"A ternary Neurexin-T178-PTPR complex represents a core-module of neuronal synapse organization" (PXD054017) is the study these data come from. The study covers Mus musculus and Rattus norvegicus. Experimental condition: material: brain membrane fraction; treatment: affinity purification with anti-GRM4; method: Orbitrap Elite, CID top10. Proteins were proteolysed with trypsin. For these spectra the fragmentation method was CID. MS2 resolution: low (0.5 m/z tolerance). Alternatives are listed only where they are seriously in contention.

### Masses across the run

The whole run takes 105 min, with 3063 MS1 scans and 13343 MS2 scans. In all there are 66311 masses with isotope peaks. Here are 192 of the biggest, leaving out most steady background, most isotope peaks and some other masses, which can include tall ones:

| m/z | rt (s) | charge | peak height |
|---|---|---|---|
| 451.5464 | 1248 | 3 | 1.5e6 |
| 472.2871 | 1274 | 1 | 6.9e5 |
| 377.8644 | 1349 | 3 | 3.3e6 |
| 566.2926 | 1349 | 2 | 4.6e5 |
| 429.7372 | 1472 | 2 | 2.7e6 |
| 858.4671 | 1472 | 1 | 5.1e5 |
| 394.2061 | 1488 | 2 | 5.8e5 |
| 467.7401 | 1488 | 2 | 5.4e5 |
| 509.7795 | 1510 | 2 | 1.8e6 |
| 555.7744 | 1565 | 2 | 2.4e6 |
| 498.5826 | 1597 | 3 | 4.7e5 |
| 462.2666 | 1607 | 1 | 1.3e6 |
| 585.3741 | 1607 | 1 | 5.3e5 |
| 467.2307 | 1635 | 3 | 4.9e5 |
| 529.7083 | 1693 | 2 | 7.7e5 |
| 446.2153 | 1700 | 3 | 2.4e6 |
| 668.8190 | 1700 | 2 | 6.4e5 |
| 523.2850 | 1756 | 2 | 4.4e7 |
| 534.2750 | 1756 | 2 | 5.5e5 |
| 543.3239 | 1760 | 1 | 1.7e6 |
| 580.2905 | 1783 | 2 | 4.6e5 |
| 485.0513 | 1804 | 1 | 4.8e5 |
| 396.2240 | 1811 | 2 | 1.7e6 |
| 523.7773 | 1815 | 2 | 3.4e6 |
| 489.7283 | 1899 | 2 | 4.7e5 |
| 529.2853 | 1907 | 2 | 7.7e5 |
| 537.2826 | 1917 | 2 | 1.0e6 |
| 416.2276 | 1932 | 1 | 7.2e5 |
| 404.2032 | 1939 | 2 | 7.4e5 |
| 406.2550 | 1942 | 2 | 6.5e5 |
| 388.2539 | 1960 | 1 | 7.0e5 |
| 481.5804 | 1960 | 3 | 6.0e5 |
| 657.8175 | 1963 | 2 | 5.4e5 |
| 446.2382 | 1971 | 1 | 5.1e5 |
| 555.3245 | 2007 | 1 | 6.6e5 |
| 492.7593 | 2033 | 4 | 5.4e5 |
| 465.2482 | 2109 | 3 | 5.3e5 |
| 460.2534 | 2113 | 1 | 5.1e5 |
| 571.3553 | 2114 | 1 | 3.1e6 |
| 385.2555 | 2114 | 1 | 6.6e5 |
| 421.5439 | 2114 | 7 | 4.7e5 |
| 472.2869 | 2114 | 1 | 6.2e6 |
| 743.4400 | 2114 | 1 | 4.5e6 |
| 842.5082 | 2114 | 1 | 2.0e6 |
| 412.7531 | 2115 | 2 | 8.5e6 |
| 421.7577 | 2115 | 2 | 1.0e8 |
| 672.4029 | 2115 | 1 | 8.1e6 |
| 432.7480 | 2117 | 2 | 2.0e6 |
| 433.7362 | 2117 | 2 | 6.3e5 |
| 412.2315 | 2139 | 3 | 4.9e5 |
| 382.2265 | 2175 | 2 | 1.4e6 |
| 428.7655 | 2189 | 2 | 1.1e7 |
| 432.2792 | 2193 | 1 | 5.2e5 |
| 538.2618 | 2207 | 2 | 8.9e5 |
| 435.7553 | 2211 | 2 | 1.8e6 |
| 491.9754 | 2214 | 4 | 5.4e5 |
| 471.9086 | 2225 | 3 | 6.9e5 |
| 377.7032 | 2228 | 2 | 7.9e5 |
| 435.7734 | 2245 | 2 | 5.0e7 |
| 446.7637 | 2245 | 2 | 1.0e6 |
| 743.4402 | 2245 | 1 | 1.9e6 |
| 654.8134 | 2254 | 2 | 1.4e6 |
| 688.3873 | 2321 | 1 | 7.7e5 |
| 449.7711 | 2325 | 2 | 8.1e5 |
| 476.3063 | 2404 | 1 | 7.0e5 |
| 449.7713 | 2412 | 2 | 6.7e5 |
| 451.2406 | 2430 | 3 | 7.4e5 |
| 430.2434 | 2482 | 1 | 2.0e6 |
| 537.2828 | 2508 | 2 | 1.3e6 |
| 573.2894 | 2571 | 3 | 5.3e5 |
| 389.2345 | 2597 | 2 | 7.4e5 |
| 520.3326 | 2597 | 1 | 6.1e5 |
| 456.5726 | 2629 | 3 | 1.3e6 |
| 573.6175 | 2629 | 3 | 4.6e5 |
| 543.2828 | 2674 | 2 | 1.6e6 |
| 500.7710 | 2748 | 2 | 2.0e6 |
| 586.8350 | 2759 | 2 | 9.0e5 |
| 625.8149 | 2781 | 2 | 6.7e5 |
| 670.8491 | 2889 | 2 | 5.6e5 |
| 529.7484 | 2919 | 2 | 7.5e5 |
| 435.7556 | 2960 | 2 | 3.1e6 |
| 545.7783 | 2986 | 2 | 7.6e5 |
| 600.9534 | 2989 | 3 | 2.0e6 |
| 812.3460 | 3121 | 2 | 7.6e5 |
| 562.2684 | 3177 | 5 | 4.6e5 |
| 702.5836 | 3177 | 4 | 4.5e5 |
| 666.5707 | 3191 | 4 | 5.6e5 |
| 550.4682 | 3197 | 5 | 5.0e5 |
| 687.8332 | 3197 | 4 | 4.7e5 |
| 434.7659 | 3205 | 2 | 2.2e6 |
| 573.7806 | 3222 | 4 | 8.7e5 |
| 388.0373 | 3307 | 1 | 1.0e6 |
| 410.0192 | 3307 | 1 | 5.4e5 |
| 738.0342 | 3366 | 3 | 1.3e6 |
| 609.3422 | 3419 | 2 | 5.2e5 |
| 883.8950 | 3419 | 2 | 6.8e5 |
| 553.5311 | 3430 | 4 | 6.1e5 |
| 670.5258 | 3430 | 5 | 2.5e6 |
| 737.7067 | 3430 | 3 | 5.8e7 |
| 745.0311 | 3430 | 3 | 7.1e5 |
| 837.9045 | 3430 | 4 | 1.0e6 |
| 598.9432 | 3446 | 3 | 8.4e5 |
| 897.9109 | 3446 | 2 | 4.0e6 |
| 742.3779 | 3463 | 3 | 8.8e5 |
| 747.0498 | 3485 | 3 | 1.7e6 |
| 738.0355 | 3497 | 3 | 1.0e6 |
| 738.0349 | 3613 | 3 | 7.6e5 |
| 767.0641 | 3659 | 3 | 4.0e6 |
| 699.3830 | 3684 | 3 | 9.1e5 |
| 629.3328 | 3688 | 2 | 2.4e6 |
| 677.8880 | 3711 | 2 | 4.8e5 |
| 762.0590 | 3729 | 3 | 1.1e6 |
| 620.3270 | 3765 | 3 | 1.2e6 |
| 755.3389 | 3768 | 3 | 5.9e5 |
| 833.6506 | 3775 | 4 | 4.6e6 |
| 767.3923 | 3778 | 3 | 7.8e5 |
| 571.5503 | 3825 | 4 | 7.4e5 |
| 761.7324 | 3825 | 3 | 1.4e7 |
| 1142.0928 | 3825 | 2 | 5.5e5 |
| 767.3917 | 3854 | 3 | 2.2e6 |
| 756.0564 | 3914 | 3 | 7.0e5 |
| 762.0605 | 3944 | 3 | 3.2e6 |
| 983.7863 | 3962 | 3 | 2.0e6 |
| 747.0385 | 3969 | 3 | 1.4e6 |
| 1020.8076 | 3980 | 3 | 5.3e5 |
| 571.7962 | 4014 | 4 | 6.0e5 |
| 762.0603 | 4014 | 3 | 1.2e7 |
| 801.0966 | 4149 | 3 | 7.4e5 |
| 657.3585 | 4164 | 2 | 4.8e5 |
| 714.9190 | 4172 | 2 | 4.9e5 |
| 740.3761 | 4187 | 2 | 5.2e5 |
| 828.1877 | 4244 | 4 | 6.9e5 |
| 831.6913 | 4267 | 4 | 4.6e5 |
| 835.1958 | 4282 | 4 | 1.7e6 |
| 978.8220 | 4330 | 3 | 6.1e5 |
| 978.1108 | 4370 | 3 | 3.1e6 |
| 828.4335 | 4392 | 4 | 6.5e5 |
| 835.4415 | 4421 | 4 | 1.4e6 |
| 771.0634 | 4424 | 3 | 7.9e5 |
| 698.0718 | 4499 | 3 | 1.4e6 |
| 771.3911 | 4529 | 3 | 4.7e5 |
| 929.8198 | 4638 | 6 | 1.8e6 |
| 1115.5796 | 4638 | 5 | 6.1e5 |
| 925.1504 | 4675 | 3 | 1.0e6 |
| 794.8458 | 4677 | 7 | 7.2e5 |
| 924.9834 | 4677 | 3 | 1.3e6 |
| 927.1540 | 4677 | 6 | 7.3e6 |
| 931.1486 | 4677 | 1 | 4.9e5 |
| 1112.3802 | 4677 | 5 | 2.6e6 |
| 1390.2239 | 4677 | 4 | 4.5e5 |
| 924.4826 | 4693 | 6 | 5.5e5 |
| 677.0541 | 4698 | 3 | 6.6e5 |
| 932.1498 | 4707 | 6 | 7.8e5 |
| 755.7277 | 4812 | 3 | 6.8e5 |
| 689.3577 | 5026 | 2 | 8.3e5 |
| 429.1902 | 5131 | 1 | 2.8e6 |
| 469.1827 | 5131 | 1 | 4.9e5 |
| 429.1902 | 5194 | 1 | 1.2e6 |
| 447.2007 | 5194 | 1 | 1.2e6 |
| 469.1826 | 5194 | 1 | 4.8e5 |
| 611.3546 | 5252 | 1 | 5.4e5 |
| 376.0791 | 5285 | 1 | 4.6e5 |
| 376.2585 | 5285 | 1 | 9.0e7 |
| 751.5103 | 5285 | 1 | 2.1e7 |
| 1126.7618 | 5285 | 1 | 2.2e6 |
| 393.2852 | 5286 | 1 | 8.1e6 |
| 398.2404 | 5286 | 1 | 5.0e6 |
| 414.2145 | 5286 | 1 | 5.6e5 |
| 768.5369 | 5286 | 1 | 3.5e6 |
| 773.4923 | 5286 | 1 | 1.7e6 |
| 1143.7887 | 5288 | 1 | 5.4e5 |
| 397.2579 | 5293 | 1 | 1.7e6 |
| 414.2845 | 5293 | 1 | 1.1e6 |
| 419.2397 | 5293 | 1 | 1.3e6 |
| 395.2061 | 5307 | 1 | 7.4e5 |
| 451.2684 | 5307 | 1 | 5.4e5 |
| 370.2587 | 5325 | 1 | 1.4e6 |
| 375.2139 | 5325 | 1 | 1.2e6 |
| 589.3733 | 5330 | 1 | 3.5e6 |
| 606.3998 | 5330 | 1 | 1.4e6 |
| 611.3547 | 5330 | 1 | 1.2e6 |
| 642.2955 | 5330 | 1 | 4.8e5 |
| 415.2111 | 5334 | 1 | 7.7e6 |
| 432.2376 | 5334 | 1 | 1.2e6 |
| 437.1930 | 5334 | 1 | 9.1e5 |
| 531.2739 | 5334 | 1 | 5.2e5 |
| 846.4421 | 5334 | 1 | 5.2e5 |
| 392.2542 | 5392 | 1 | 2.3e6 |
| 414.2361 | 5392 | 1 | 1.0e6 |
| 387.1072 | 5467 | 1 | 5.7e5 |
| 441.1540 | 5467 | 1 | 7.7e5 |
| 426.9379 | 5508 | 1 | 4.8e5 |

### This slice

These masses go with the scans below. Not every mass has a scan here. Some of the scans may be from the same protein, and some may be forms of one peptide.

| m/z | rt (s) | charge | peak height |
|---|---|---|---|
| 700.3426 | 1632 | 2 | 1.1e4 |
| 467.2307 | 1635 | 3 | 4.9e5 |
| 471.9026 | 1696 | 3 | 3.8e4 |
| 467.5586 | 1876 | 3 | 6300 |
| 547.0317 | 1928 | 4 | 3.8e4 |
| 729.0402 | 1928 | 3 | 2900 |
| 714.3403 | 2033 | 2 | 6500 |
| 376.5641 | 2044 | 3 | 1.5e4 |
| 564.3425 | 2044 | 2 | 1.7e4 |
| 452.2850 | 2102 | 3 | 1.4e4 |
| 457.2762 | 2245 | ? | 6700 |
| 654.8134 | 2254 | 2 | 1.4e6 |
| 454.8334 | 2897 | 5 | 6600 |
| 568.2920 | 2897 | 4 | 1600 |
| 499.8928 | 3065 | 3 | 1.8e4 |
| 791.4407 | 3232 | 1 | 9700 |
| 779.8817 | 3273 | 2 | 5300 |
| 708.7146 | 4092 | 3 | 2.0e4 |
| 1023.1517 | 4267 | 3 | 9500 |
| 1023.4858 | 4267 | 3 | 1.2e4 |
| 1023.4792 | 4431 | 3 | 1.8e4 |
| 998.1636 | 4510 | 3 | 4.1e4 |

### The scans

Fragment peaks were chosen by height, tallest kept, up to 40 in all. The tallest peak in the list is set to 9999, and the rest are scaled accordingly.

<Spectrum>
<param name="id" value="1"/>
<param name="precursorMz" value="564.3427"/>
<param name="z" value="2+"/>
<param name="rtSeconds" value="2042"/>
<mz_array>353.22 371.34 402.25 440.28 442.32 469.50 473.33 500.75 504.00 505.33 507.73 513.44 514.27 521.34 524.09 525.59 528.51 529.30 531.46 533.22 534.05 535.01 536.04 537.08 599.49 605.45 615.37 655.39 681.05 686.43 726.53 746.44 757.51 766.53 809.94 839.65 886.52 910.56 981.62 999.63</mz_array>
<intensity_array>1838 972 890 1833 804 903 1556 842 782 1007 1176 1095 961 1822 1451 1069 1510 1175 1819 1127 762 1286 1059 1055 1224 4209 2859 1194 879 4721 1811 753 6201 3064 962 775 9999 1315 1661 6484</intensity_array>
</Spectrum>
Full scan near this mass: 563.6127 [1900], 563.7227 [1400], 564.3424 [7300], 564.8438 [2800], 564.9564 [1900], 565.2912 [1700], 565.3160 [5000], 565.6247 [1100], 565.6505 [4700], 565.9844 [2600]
Interpretation: KLEAAAAALAAK (prob. 99%)
Explained peaks: b(3)-H2O 353.22, b(3) 371.34, y(4) 402.25, b(4) 442.32, y(5) 473.33, b(5) 513.44, y(7) 615.37, b(7) 655.39, y(8) 686.43, b(8) 726.53, y(9) 757.51, b(9) 839.65, y(10) 886.52, b(10) 910.56, b(11) 981.62, y(11) 999.63

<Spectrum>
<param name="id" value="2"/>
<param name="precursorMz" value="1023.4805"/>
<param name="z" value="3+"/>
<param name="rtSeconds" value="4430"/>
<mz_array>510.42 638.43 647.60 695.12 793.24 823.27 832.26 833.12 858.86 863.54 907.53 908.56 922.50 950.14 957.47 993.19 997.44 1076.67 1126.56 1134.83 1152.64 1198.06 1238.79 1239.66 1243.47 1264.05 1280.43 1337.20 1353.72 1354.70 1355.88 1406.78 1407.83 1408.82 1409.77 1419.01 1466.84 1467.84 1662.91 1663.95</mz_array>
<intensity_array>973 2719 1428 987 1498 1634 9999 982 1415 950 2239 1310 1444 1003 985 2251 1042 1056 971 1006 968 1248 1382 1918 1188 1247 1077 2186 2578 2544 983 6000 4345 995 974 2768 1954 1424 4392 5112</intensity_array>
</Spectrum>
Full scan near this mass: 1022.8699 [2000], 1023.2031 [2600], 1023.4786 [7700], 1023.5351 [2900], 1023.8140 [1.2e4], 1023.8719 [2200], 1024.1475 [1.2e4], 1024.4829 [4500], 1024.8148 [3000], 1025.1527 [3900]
Interpretation: N[+0.9840]GELEQDYKNTLPVLDSDESYFLYSK (prob. 50%); NGELEQ[+0.9840]DYKNTLPVLDSDESYFLYSK (prob. 15%); NGELEQDYKN[+0.9840]TLPVLDSDESYFLYSK (prob. 15%); anything else (prob. 20%)
Explained peaks (best match): y(4) 510.42, b(11)(2+) 647.60, b(14)-H2O(2+) 793.24, y(14)(2+) 832.26, b(15)(2+) 858.86, y(7) 907.53, y(7) iso1 908.56, a(8) 922.50, y(10) 1238.79, b(22)(2+) 1280.43, y(11) 1353.72, y(11) iso1 1354.70, b(12) 1406.78, b(12) iso1 1407.83, y(12) 1466.84, y(12) iso1 1467.84, y(14) 1662.91, y(14) iso1 1663.95

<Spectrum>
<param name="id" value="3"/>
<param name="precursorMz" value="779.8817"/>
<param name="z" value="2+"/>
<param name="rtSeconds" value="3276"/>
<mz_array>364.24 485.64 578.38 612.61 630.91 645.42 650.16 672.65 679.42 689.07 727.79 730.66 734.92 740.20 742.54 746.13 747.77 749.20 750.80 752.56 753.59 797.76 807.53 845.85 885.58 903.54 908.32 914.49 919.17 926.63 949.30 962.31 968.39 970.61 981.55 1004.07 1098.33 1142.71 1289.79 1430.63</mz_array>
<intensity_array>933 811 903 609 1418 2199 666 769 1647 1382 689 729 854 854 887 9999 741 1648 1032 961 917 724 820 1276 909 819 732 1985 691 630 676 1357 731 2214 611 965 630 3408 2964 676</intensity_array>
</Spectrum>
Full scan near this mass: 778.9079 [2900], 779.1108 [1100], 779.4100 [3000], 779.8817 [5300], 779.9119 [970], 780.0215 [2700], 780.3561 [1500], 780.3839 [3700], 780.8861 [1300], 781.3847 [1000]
Interpretation: [+27.9949]-QIFGDYKTTIC[+57.0215]GK (prob. 85%); anything else (prob. 15%)
Explained peaks: y(3) 364.24, y(5) 578.38, y(11)(2+) 645.42, y(6) 679.42, b(6) 752.56, y(7) 807.53, y(8) 970.61, b(8) 981.55, y(10) 1142.71, y(11) 1289.79

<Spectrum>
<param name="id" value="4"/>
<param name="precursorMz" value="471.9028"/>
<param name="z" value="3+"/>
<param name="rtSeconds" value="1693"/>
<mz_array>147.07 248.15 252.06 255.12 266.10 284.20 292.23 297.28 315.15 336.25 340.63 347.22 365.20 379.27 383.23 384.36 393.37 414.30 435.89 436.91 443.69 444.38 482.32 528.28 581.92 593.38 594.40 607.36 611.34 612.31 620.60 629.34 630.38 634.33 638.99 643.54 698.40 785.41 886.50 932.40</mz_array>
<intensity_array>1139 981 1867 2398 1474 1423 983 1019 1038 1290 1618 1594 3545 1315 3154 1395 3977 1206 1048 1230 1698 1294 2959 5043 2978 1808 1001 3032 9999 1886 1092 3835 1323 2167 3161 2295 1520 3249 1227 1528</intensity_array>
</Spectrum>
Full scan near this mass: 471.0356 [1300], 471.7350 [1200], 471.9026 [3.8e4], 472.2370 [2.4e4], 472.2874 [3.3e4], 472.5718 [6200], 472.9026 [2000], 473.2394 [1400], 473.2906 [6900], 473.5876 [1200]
Interpretation: HNLYTC[+71.0371]EVVHK (prob. 75%); anything else (prob. 25%)
Explained peaks: y(1) 147.07, b(2) 252.06, y(2)-H2O 266.10, y(2) 284.20, y(5)-H2O(2+) 297.28, b(5)(2+) 315.15, b(3)-H2O 347.22, b(3) 365.20, y(3) 383.23, y(6)(2+) 393.37, y(7)(2+) 443.69, y(4) 482.32, b(4) 528.28, y(9)(2+) 581.92, y(5)-H2O 593.38, y(5) 611.34, y(5) iso1 612.31, b(5) 629.34, b(5) iso1 630.38, b(10)(2+) 634.33, y(10)(2+) 638.99, y(6) 785.41, y(7) 886.50, b(7) 932.40

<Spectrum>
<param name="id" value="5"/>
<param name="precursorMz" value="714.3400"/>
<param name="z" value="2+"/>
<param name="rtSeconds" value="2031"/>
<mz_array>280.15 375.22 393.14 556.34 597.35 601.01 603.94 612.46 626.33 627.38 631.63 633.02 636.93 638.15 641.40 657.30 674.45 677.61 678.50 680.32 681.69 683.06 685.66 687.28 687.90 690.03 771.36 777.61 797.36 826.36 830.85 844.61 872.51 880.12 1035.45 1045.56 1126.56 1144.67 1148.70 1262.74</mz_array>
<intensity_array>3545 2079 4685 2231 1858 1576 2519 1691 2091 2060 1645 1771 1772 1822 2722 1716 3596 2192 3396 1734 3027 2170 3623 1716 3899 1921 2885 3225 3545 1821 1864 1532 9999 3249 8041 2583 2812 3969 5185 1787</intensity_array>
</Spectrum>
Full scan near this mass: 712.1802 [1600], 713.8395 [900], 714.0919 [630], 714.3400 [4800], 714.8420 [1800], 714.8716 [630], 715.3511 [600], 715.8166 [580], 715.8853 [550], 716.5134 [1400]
Interpretation: [+27.9949]-HNLYTC[+57.0215]EVVHK (prob. 65%); anything else (prob. 35%)
Explained peaks: b(2) 280.15, b(3)-H2O 375.22, b(3) 393.14, b(4) 556.34, b(10)(2+) 641.40, b(5) 657.30, y(6) 771.36, y(7) 872.51, y(8) 1035.45, b(8) 1045.56, b(9)-H2O 1126.56, b(9) 1144.67, y(9) 1148.70, y(10) 1262.74

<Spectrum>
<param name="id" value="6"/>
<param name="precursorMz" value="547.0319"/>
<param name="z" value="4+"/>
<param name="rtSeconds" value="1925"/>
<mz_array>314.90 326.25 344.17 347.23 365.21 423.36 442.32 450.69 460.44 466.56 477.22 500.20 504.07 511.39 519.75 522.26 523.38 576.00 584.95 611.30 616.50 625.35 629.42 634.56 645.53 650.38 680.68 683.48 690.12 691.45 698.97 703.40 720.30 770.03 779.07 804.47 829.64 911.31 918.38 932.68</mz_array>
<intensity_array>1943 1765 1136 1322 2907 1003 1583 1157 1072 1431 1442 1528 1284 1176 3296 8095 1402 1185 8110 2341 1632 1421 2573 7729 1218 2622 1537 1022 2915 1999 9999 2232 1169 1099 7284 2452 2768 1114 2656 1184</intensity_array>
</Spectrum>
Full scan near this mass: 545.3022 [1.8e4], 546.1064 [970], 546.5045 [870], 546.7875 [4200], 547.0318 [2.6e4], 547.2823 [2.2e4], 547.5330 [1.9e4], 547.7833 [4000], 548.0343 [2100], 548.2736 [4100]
Interpretation: HNLYTC[+57.0215]EVVHKTSSSPVVK (prob. 99%)
Explained peaks: b(3)-H2O 347.23, b(3) 365.21, y(4) 442.32, y(13)(3+) or y(9)(2+) 466.56, y(5)-H2O 511.39, y(14)(3+) 519.75, y(11)(2+) 584.95, b(5)-H2O 611.30, y(6) 616.50, b(5) 629.42, y(12)(2+) 634.56, b(11)(2+) 691.45, y(13)(2+) 698.97, y(7) 703.40, y(14)(2+) 779.07, y(8) 804.47, y(15)(2+) 829.64, y(16)(2+) 911.31, b(7) 918.38, y(9) 932.68

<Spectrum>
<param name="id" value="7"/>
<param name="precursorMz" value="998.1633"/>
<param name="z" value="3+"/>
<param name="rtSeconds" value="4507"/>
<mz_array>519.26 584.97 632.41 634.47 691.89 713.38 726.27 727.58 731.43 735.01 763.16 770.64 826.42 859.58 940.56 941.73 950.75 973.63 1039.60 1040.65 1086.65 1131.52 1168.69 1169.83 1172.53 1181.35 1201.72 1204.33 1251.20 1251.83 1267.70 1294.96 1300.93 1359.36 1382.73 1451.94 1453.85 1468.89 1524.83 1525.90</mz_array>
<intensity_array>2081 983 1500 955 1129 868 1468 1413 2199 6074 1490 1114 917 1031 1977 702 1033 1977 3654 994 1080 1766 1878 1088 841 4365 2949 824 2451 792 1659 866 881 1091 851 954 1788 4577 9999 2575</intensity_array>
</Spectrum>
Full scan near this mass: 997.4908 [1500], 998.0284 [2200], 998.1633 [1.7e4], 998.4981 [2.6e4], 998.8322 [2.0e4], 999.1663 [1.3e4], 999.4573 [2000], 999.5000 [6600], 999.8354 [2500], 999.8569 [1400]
Interpretation: C[+57.0215]Q[-17.0265]LGDRLNVEVDAAPAVDLNQVLNETR (prob. 55%); C[+57.0215]QLGDRLN[-17.0265]VEVDAAPAVDLNQVLNETR (prob. 15%); anything else (prob. 30%)
Explained peaks (best match): y(4) 519.26, b(10)(2+) 584.97, y(5) 632.41, b(11)(2+) 634.47, b(12)(2+) 691.89, b(6) 713.38, b(13)(2+) 727.58, y(6) 731.43, y(13)(2+) 735.01, b(14)(2+) 763.16, y(14)(2+) 770.64, b(7) 826.42, y(7) 859.58, b(8) 940.56, b(8) iso1 941.73, y(8) 973.63, b(9) 1039.60, b(9) iso1 1040.65, y(9) 1086.65, b(10) 1168.69, b(10) iso1 1169.83, b(22)(2+) 1181.35, y(10) 1201.72, b(11) 1267.70, b(24)(2+) 1294.96, y(11) 1300.93, b(25)(2+) 1359.36, b(12) 1382.73, b(13) 1453.85, y(13) 1468.89, b(14) 1524.83, b(14) iso1 1525.90

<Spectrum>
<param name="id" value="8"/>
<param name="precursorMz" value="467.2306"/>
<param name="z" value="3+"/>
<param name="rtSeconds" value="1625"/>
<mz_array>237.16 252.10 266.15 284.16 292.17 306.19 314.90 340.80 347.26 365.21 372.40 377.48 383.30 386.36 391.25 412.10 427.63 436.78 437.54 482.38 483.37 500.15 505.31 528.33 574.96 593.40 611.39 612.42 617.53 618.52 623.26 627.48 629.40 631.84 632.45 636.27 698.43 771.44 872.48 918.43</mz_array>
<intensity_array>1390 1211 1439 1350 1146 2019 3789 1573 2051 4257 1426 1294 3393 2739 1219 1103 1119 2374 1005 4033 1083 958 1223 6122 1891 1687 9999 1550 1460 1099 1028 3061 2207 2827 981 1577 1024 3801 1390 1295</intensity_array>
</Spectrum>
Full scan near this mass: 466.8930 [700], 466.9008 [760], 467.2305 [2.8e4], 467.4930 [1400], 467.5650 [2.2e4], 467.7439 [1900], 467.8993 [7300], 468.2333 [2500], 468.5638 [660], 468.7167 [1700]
Compared with scan 6, the neutral mass is about 785.43 Da lighter. Recurring here: that scan's b(3), b(5) and b(7). Shifted by that mass, divided by the ion's charge: scan 6's y(15)(2+) to 436.78 (y(7)(2+) here).
Interpretation: HNLYTC[+57.0215]EVVHK (prob. 99%)
Explained peaks: b(2) 252.10, y(2) 284.16, y(5)(2+) or b(5)-H2O(2+) 306.19, b(3)-H2O 347.26, b(3) 365.21, y(3) 383.30, y(6)(2+) or b(6)-H2O(2+) 386.36, y(7)(2+) 436.78, y(4) 482.38, y(4) iso1 483.37, b(4) 528.33, y(9)(2+) 574.96, y(5)-H2O 593.40, y(5) 611.39, y(5) iso1 612.42, b(10)(2+) 627.48, b(5) 629.40, y(10)(2+) 631.84, y(6) 771.44, y(7) 872.48, b(7) 918.43

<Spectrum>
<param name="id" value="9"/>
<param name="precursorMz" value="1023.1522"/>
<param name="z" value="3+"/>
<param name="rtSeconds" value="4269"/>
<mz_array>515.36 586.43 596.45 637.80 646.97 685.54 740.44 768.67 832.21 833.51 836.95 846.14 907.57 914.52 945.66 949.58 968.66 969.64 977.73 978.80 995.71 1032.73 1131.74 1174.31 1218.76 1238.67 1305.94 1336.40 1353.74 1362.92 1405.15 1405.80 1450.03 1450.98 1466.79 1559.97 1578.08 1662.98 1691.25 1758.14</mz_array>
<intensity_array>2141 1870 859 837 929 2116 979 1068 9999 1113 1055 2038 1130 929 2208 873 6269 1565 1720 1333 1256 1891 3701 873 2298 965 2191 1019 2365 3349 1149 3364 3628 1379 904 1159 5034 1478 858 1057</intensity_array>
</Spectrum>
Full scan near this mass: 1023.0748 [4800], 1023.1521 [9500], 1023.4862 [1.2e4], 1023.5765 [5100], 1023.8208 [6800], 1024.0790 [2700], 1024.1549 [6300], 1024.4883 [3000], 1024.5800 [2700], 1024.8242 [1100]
Interpretation: NGELEQDYKNTLPVLDSDESYFLYSK (prob. 90%)
Explained peaks: a(5) 515.36, b(10)(2+) 596.45, b(11)(2+) 646.97, y(14)(2+) 832.21, y(7) 907.57, b(8) 949.58, y(10) 1238.67, b(23)(2+) 1336.40, y(11) 1353.74, b(12) 1405.80, y(12) 1466.79, y(14) 1662.98

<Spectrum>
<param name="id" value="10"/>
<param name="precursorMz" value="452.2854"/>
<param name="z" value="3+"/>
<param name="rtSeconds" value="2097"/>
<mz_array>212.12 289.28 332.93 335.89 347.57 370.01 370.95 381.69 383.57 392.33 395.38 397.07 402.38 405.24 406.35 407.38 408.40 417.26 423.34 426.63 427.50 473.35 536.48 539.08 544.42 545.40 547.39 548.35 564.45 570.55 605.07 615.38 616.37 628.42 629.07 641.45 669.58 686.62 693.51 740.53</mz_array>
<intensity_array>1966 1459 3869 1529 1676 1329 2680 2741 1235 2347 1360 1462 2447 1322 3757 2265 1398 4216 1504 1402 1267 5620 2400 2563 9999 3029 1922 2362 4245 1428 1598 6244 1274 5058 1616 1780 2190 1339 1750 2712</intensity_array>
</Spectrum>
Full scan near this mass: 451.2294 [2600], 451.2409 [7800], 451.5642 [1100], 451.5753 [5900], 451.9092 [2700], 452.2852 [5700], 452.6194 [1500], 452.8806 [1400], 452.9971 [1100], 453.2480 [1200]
Against scan 1, the neutral mass is about 227.16 Da heavier. Recurring here: scan 1's y(4), y(5), y(7) and y(8). Moved by the same mass: that scan's b(4) to 669.58 (b(6) here), b(5) to 740.53 (b(7) here).
Interpretation: VKKLEAAAAALAAK (prob. 99%)
Explained peaks: y(3) 289.28, y(4) 402.38, b(8)(2+) 406.35, y(5) 473.35, y(6) 544.42, y(6) iso1 545.40, y(12)(2+) 564.45, b(13)(2+) 605.07, y(7) 615.38, y(7) iso1 616.37, y(13)(2+) 628.42, a(6) 641.45, b(6) 669.58, y(8) 686.62, b(7) 740.53

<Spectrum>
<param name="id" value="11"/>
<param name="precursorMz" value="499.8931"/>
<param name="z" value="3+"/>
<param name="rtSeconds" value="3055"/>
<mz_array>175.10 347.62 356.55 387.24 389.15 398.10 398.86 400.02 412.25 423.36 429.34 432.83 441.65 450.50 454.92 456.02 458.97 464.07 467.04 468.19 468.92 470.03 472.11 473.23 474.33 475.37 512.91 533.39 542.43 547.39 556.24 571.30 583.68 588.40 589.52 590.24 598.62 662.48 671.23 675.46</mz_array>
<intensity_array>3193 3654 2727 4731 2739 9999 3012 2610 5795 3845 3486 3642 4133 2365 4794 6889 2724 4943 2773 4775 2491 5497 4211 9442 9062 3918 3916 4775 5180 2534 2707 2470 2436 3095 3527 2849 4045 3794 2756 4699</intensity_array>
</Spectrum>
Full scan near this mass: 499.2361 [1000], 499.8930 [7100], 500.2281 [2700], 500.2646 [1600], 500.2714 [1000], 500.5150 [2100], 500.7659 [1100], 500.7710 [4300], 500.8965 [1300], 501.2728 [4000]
Interpretation: VC[+57.0215]QYEVGDDLSGR (prob. 90%)
Explained peaks: y(1) 175.10, y(5) 547.39, y(10)(2+) 556.24, b(10)(2+) 590.24, b(12)(2+) or y(6) 662.48

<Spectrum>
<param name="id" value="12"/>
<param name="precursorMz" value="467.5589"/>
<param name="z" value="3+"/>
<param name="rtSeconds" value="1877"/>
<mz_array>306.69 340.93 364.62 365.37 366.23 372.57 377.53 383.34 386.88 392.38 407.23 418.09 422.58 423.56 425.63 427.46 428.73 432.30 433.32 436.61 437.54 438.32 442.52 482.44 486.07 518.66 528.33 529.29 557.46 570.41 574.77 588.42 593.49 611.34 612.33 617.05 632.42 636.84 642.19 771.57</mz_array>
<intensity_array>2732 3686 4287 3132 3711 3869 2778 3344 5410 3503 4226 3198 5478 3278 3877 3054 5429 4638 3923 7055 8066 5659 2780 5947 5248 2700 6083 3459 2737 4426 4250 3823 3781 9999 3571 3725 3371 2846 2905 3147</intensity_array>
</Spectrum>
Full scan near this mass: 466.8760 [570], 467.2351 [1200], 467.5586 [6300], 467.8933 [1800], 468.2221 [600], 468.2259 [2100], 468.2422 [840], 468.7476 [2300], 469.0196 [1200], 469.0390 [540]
Compared with scan 8, the neutral mass is about 0.98 Da heavier. Shared peaks include scan 8's y(3), y(4), y(5), y(6), y(7)(2+) and y(9)(2+).
Interpretation: HN[+0.9840]LYTC[+57.0215]EVVHK (prob. 98%)
Explained peaks: b(3) 366.23, y(3) 383.34, y(7)(2+) 436.61, y(4) 482.44, y(8)(2+) 518.66, y(9)(2+) 574.77, y(5) 611.34, y(5) iso1 612.33, y(10)(2+) 632.42, y(6) 771.57

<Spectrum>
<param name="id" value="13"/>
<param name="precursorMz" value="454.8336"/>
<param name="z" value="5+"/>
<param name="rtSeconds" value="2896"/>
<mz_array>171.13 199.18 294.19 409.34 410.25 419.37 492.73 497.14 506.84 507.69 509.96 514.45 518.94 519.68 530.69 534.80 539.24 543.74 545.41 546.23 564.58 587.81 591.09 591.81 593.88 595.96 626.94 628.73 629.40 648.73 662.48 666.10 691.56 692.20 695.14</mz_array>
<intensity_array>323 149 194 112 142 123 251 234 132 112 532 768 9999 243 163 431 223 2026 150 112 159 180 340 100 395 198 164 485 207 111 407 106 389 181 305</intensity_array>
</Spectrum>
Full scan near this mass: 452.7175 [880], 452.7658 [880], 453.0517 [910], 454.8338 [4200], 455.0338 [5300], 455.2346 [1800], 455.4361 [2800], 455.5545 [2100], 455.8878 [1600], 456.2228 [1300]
Interpretation: VVSTLHIQHQDWMSGKEFK (prob. 90%)
Explained peaks: a(2) 171.13, y(16)(3+) 662.48, y(17)(3+) 691.56

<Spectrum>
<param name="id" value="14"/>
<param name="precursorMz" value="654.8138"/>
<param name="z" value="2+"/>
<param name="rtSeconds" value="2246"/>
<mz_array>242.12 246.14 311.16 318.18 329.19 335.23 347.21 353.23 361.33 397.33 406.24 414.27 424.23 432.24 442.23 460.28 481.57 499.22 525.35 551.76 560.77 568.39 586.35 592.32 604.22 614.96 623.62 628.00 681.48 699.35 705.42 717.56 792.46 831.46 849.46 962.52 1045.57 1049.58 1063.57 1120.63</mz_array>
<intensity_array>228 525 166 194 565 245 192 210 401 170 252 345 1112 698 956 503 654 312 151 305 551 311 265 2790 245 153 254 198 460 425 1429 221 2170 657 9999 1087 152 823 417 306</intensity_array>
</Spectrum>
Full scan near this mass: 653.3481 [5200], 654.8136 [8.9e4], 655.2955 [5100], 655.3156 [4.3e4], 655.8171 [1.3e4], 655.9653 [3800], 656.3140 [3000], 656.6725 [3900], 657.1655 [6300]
Interpretation: TSASIGSLC[+57.0215]ADAR (prob. 99%)
Explained peaks: b(3)-H2O 242.12, y(2) 246.14, b(4)-H2O 329.19, b(4) 347.21, y(6)(2+) 353.23, y(3) 361.33, y(4)-H2O 414.27, y(4) 432.24, b(5)-H2O 442.23, b(5) 460.28, y(11)(2+) 560.77, b(7)-H2O 586.35, y(5) 592.32, b(8)-H2O 699.35, y(6) 705.42, b(8) 717.56, y(7) 792.46, y(8)-H2O 831.46, y(8) 849.46, y(9) 962.52, b(11)-H2O 1045.57, y(10) 1049.58, b(11) 1063.57, y(11) 1120.63

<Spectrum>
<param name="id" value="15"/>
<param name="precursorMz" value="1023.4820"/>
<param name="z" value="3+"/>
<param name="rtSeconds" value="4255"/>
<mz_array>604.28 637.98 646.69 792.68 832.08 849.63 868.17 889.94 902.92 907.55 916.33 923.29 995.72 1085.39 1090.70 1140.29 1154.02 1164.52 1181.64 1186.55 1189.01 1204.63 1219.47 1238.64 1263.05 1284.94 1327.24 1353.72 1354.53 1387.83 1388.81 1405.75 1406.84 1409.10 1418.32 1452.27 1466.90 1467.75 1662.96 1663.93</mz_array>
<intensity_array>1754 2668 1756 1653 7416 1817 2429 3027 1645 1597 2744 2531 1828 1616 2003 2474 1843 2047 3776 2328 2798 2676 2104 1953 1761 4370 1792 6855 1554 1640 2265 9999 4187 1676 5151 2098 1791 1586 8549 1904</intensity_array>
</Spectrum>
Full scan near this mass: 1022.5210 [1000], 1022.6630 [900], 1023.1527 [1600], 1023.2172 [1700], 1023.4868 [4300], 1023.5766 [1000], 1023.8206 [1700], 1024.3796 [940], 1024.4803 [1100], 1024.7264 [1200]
Against scan 9, this peptide measures about 0.99 Da heavier. Shared peaks include scan 9's y(7), y(10), y(11), y(12), y(14) and y(14)(2+).
Interpretation: N[+0.9840]GELEQDYKNTLPVLDSDESYFLYSK (prob. 70%); NGELEQDYKNTLPVLDSDESYFLYSK as its M+1 isotope (prob. 5%); anything else (prob. 25%)
Explained peaks (best match): y(14)(2+) 832.08, b(15)-H2O(2+) 849.63, y(7) 907.55, b(16)(2+) 916.33, y(23)(3+) 923.29, y(10) 1238.64, y(21)(2+) 1263.05, y(11) 1353.72, y(11) iso1 1354.53, b(12)-H2O 1388.81, b(24)(2+) 1418.32, y(12) 1466.90, y(12) iso1 1467.75, y(14) 1662.96, y(14) iso1 1663.93

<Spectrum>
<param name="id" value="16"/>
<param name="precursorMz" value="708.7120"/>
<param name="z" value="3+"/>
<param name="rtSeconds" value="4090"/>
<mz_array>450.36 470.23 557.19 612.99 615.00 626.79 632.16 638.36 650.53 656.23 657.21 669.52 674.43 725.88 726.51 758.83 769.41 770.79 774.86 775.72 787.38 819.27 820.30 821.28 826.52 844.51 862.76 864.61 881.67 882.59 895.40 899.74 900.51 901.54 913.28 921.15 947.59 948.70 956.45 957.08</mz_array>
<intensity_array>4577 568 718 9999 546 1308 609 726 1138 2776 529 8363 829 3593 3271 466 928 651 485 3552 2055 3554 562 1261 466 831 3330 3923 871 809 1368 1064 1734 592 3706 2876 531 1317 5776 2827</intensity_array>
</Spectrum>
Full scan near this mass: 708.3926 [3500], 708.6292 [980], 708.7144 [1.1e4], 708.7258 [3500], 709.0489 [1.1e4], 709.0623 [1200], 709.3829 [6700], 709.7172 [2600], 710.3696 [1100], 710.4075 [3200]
Interpretation: [+27.9949]-EAATSSVLLPLDPGDRVSLR (prob. 35%); anything else (prob. 65%)
Explained peaks: y(8)(2+) 450.36, b(5)-H2O 470.23, b(6)-H2O 557.19, y(11)(2+) 612.99, b(7)-H2O 656.23, b(7)-H2O iso1 657.21, y(12)(2+) 669.52, b(7) 674.43, y(13)(2+) 725.88, b(8)-H2O 769.41, y(14)(2+) 775.72, b(8) 787.38, y(15)(2+) 819.27, y(16)(2+) 862.76, y(8) 899.74, b(9) 900.51, b(9) iso1 901.54, y(17)(2+) 913.28, y(18)(2+) 948.70

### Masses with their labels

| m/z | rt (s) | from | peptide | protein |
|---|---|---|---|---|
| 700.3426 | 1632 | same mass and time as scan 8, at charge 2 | HNLYTC[+57.0215]EVVHK | Ig kappa chain C region, A allele (P01836) |
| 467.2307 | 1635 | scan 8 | HNLYTC[+57.0215]EVVHK | Ig kappa chain C region, A allele (P01836) |
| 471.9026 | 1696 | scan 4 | HNLYTC[+71.0371]EVVHK (uncertain) | Ig kappa chain C region, A allele (P01836), if the peptide is right |
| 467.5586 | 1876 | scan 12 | HN[+0.9840]LYTC[+57.0215]EVVHK | Ig kappa chain C region, A allele (P01836) |
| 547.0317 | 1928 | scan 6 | HNLYTC[+57.0215]EVVHKTSSSPVVK | Ig kappa chain C region, A allele (P01836) |
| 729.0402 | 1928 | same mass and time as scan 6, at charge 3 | HNLYTC[+57.0215]EVVHKTSSSPVVK | Ig kappa chain C region, A allele (P01836) |
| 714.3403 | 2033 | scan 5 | [+27.9949]-HNLYTC[+57.0215]EVVHK (uncertain) | Ig kappa chain C region, A allele (P01836), if the peptide is right |
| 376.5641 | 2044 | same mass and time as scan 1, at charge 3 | KLEAAAAALAAK | Rpl4 |
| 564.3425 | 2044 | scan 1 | KLEAAAAALAAK | Rpl4 |
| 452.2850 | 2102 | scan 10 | VKKLEAAAAALAAK | Rpl4 |
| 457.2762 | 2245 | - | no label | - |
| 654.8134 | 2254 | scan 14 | TSASIGSLC[+57.0215]ADAR | Plp1 |
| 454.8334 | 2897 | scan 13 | VVSTLHIQHQDWMSGKEFK | Ig gamma-2C chain C region (P20762) |
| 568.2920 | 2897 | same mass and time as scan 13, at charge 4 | VVSTLHIQHQDWMSGKEFK | Ig gamma-2C chain C region (P20762) |
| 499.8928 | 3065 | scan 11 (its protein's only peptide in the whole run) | VC[+57.0215]QYEVGDDLSGR | Sptan1 (rests on one peptide) |
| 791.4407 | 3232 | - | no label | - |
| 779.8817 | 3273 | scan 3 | [+27.9949]-QIFGDYKTTIC[+57.0215]GK | Plp1 |
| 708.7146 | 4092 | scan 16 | [+27.9949]-EAATSSVLLPLDPGDRVSLR (only a guess) | Cbln3, if the peptide is right |
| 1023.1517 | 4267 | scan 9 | NGELEQDYKNTLPVLDSDESYFLYSK | Ig gamma-2C chain C region (P20762) |
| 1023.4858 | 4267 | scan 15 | N[+0.9840]GELEQDYKNTLPVLDSDESYFLYSK (uncertain) | Ig gamma-2C chain C region (P20762), if the peptide is right |
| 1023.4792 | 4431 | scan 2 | N[+0.9840]GELEQDYKNTLPVLDSDESYFLYSK (site uncertain) | Ig gamma-2C chain C region (P20762) |
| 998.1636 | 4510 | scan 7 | C[+57.0215]Q[-17.0265]LGDRLNVEVDAAPAVDLNQVLNETR (uncertain) | - |

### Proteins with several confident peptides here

- Scans 1 and 10: 2 peptides of Large ribosomal subunit protein uL4 (Rpl4, P50878, Rattus norvegicus). These scans cover residues 351-364 of its 421 residues.
- Scans 2, 9 and 13: 2 peptides of Ig gamma-2C chain C region (P20762, Rattus norvegicus). These scans cover residues 184-202 and 266-291 of its 329 residues. Scan 15 may belong here too.
- Scans 3 and 14: 2 peptides of Myelin proteolipid protein (Plp1, P60202, Mus musculus). These scans cover residues 99-111 and 193-205 of its 277 residues.
- Scans 6, 8 and 12: 2 peptides of Ig kappa chain C region, A allele (P01836, Rattus norvegicus). These scans cover residues 81-99 of its 106 residues. Scans 4 and 5 may belong here too.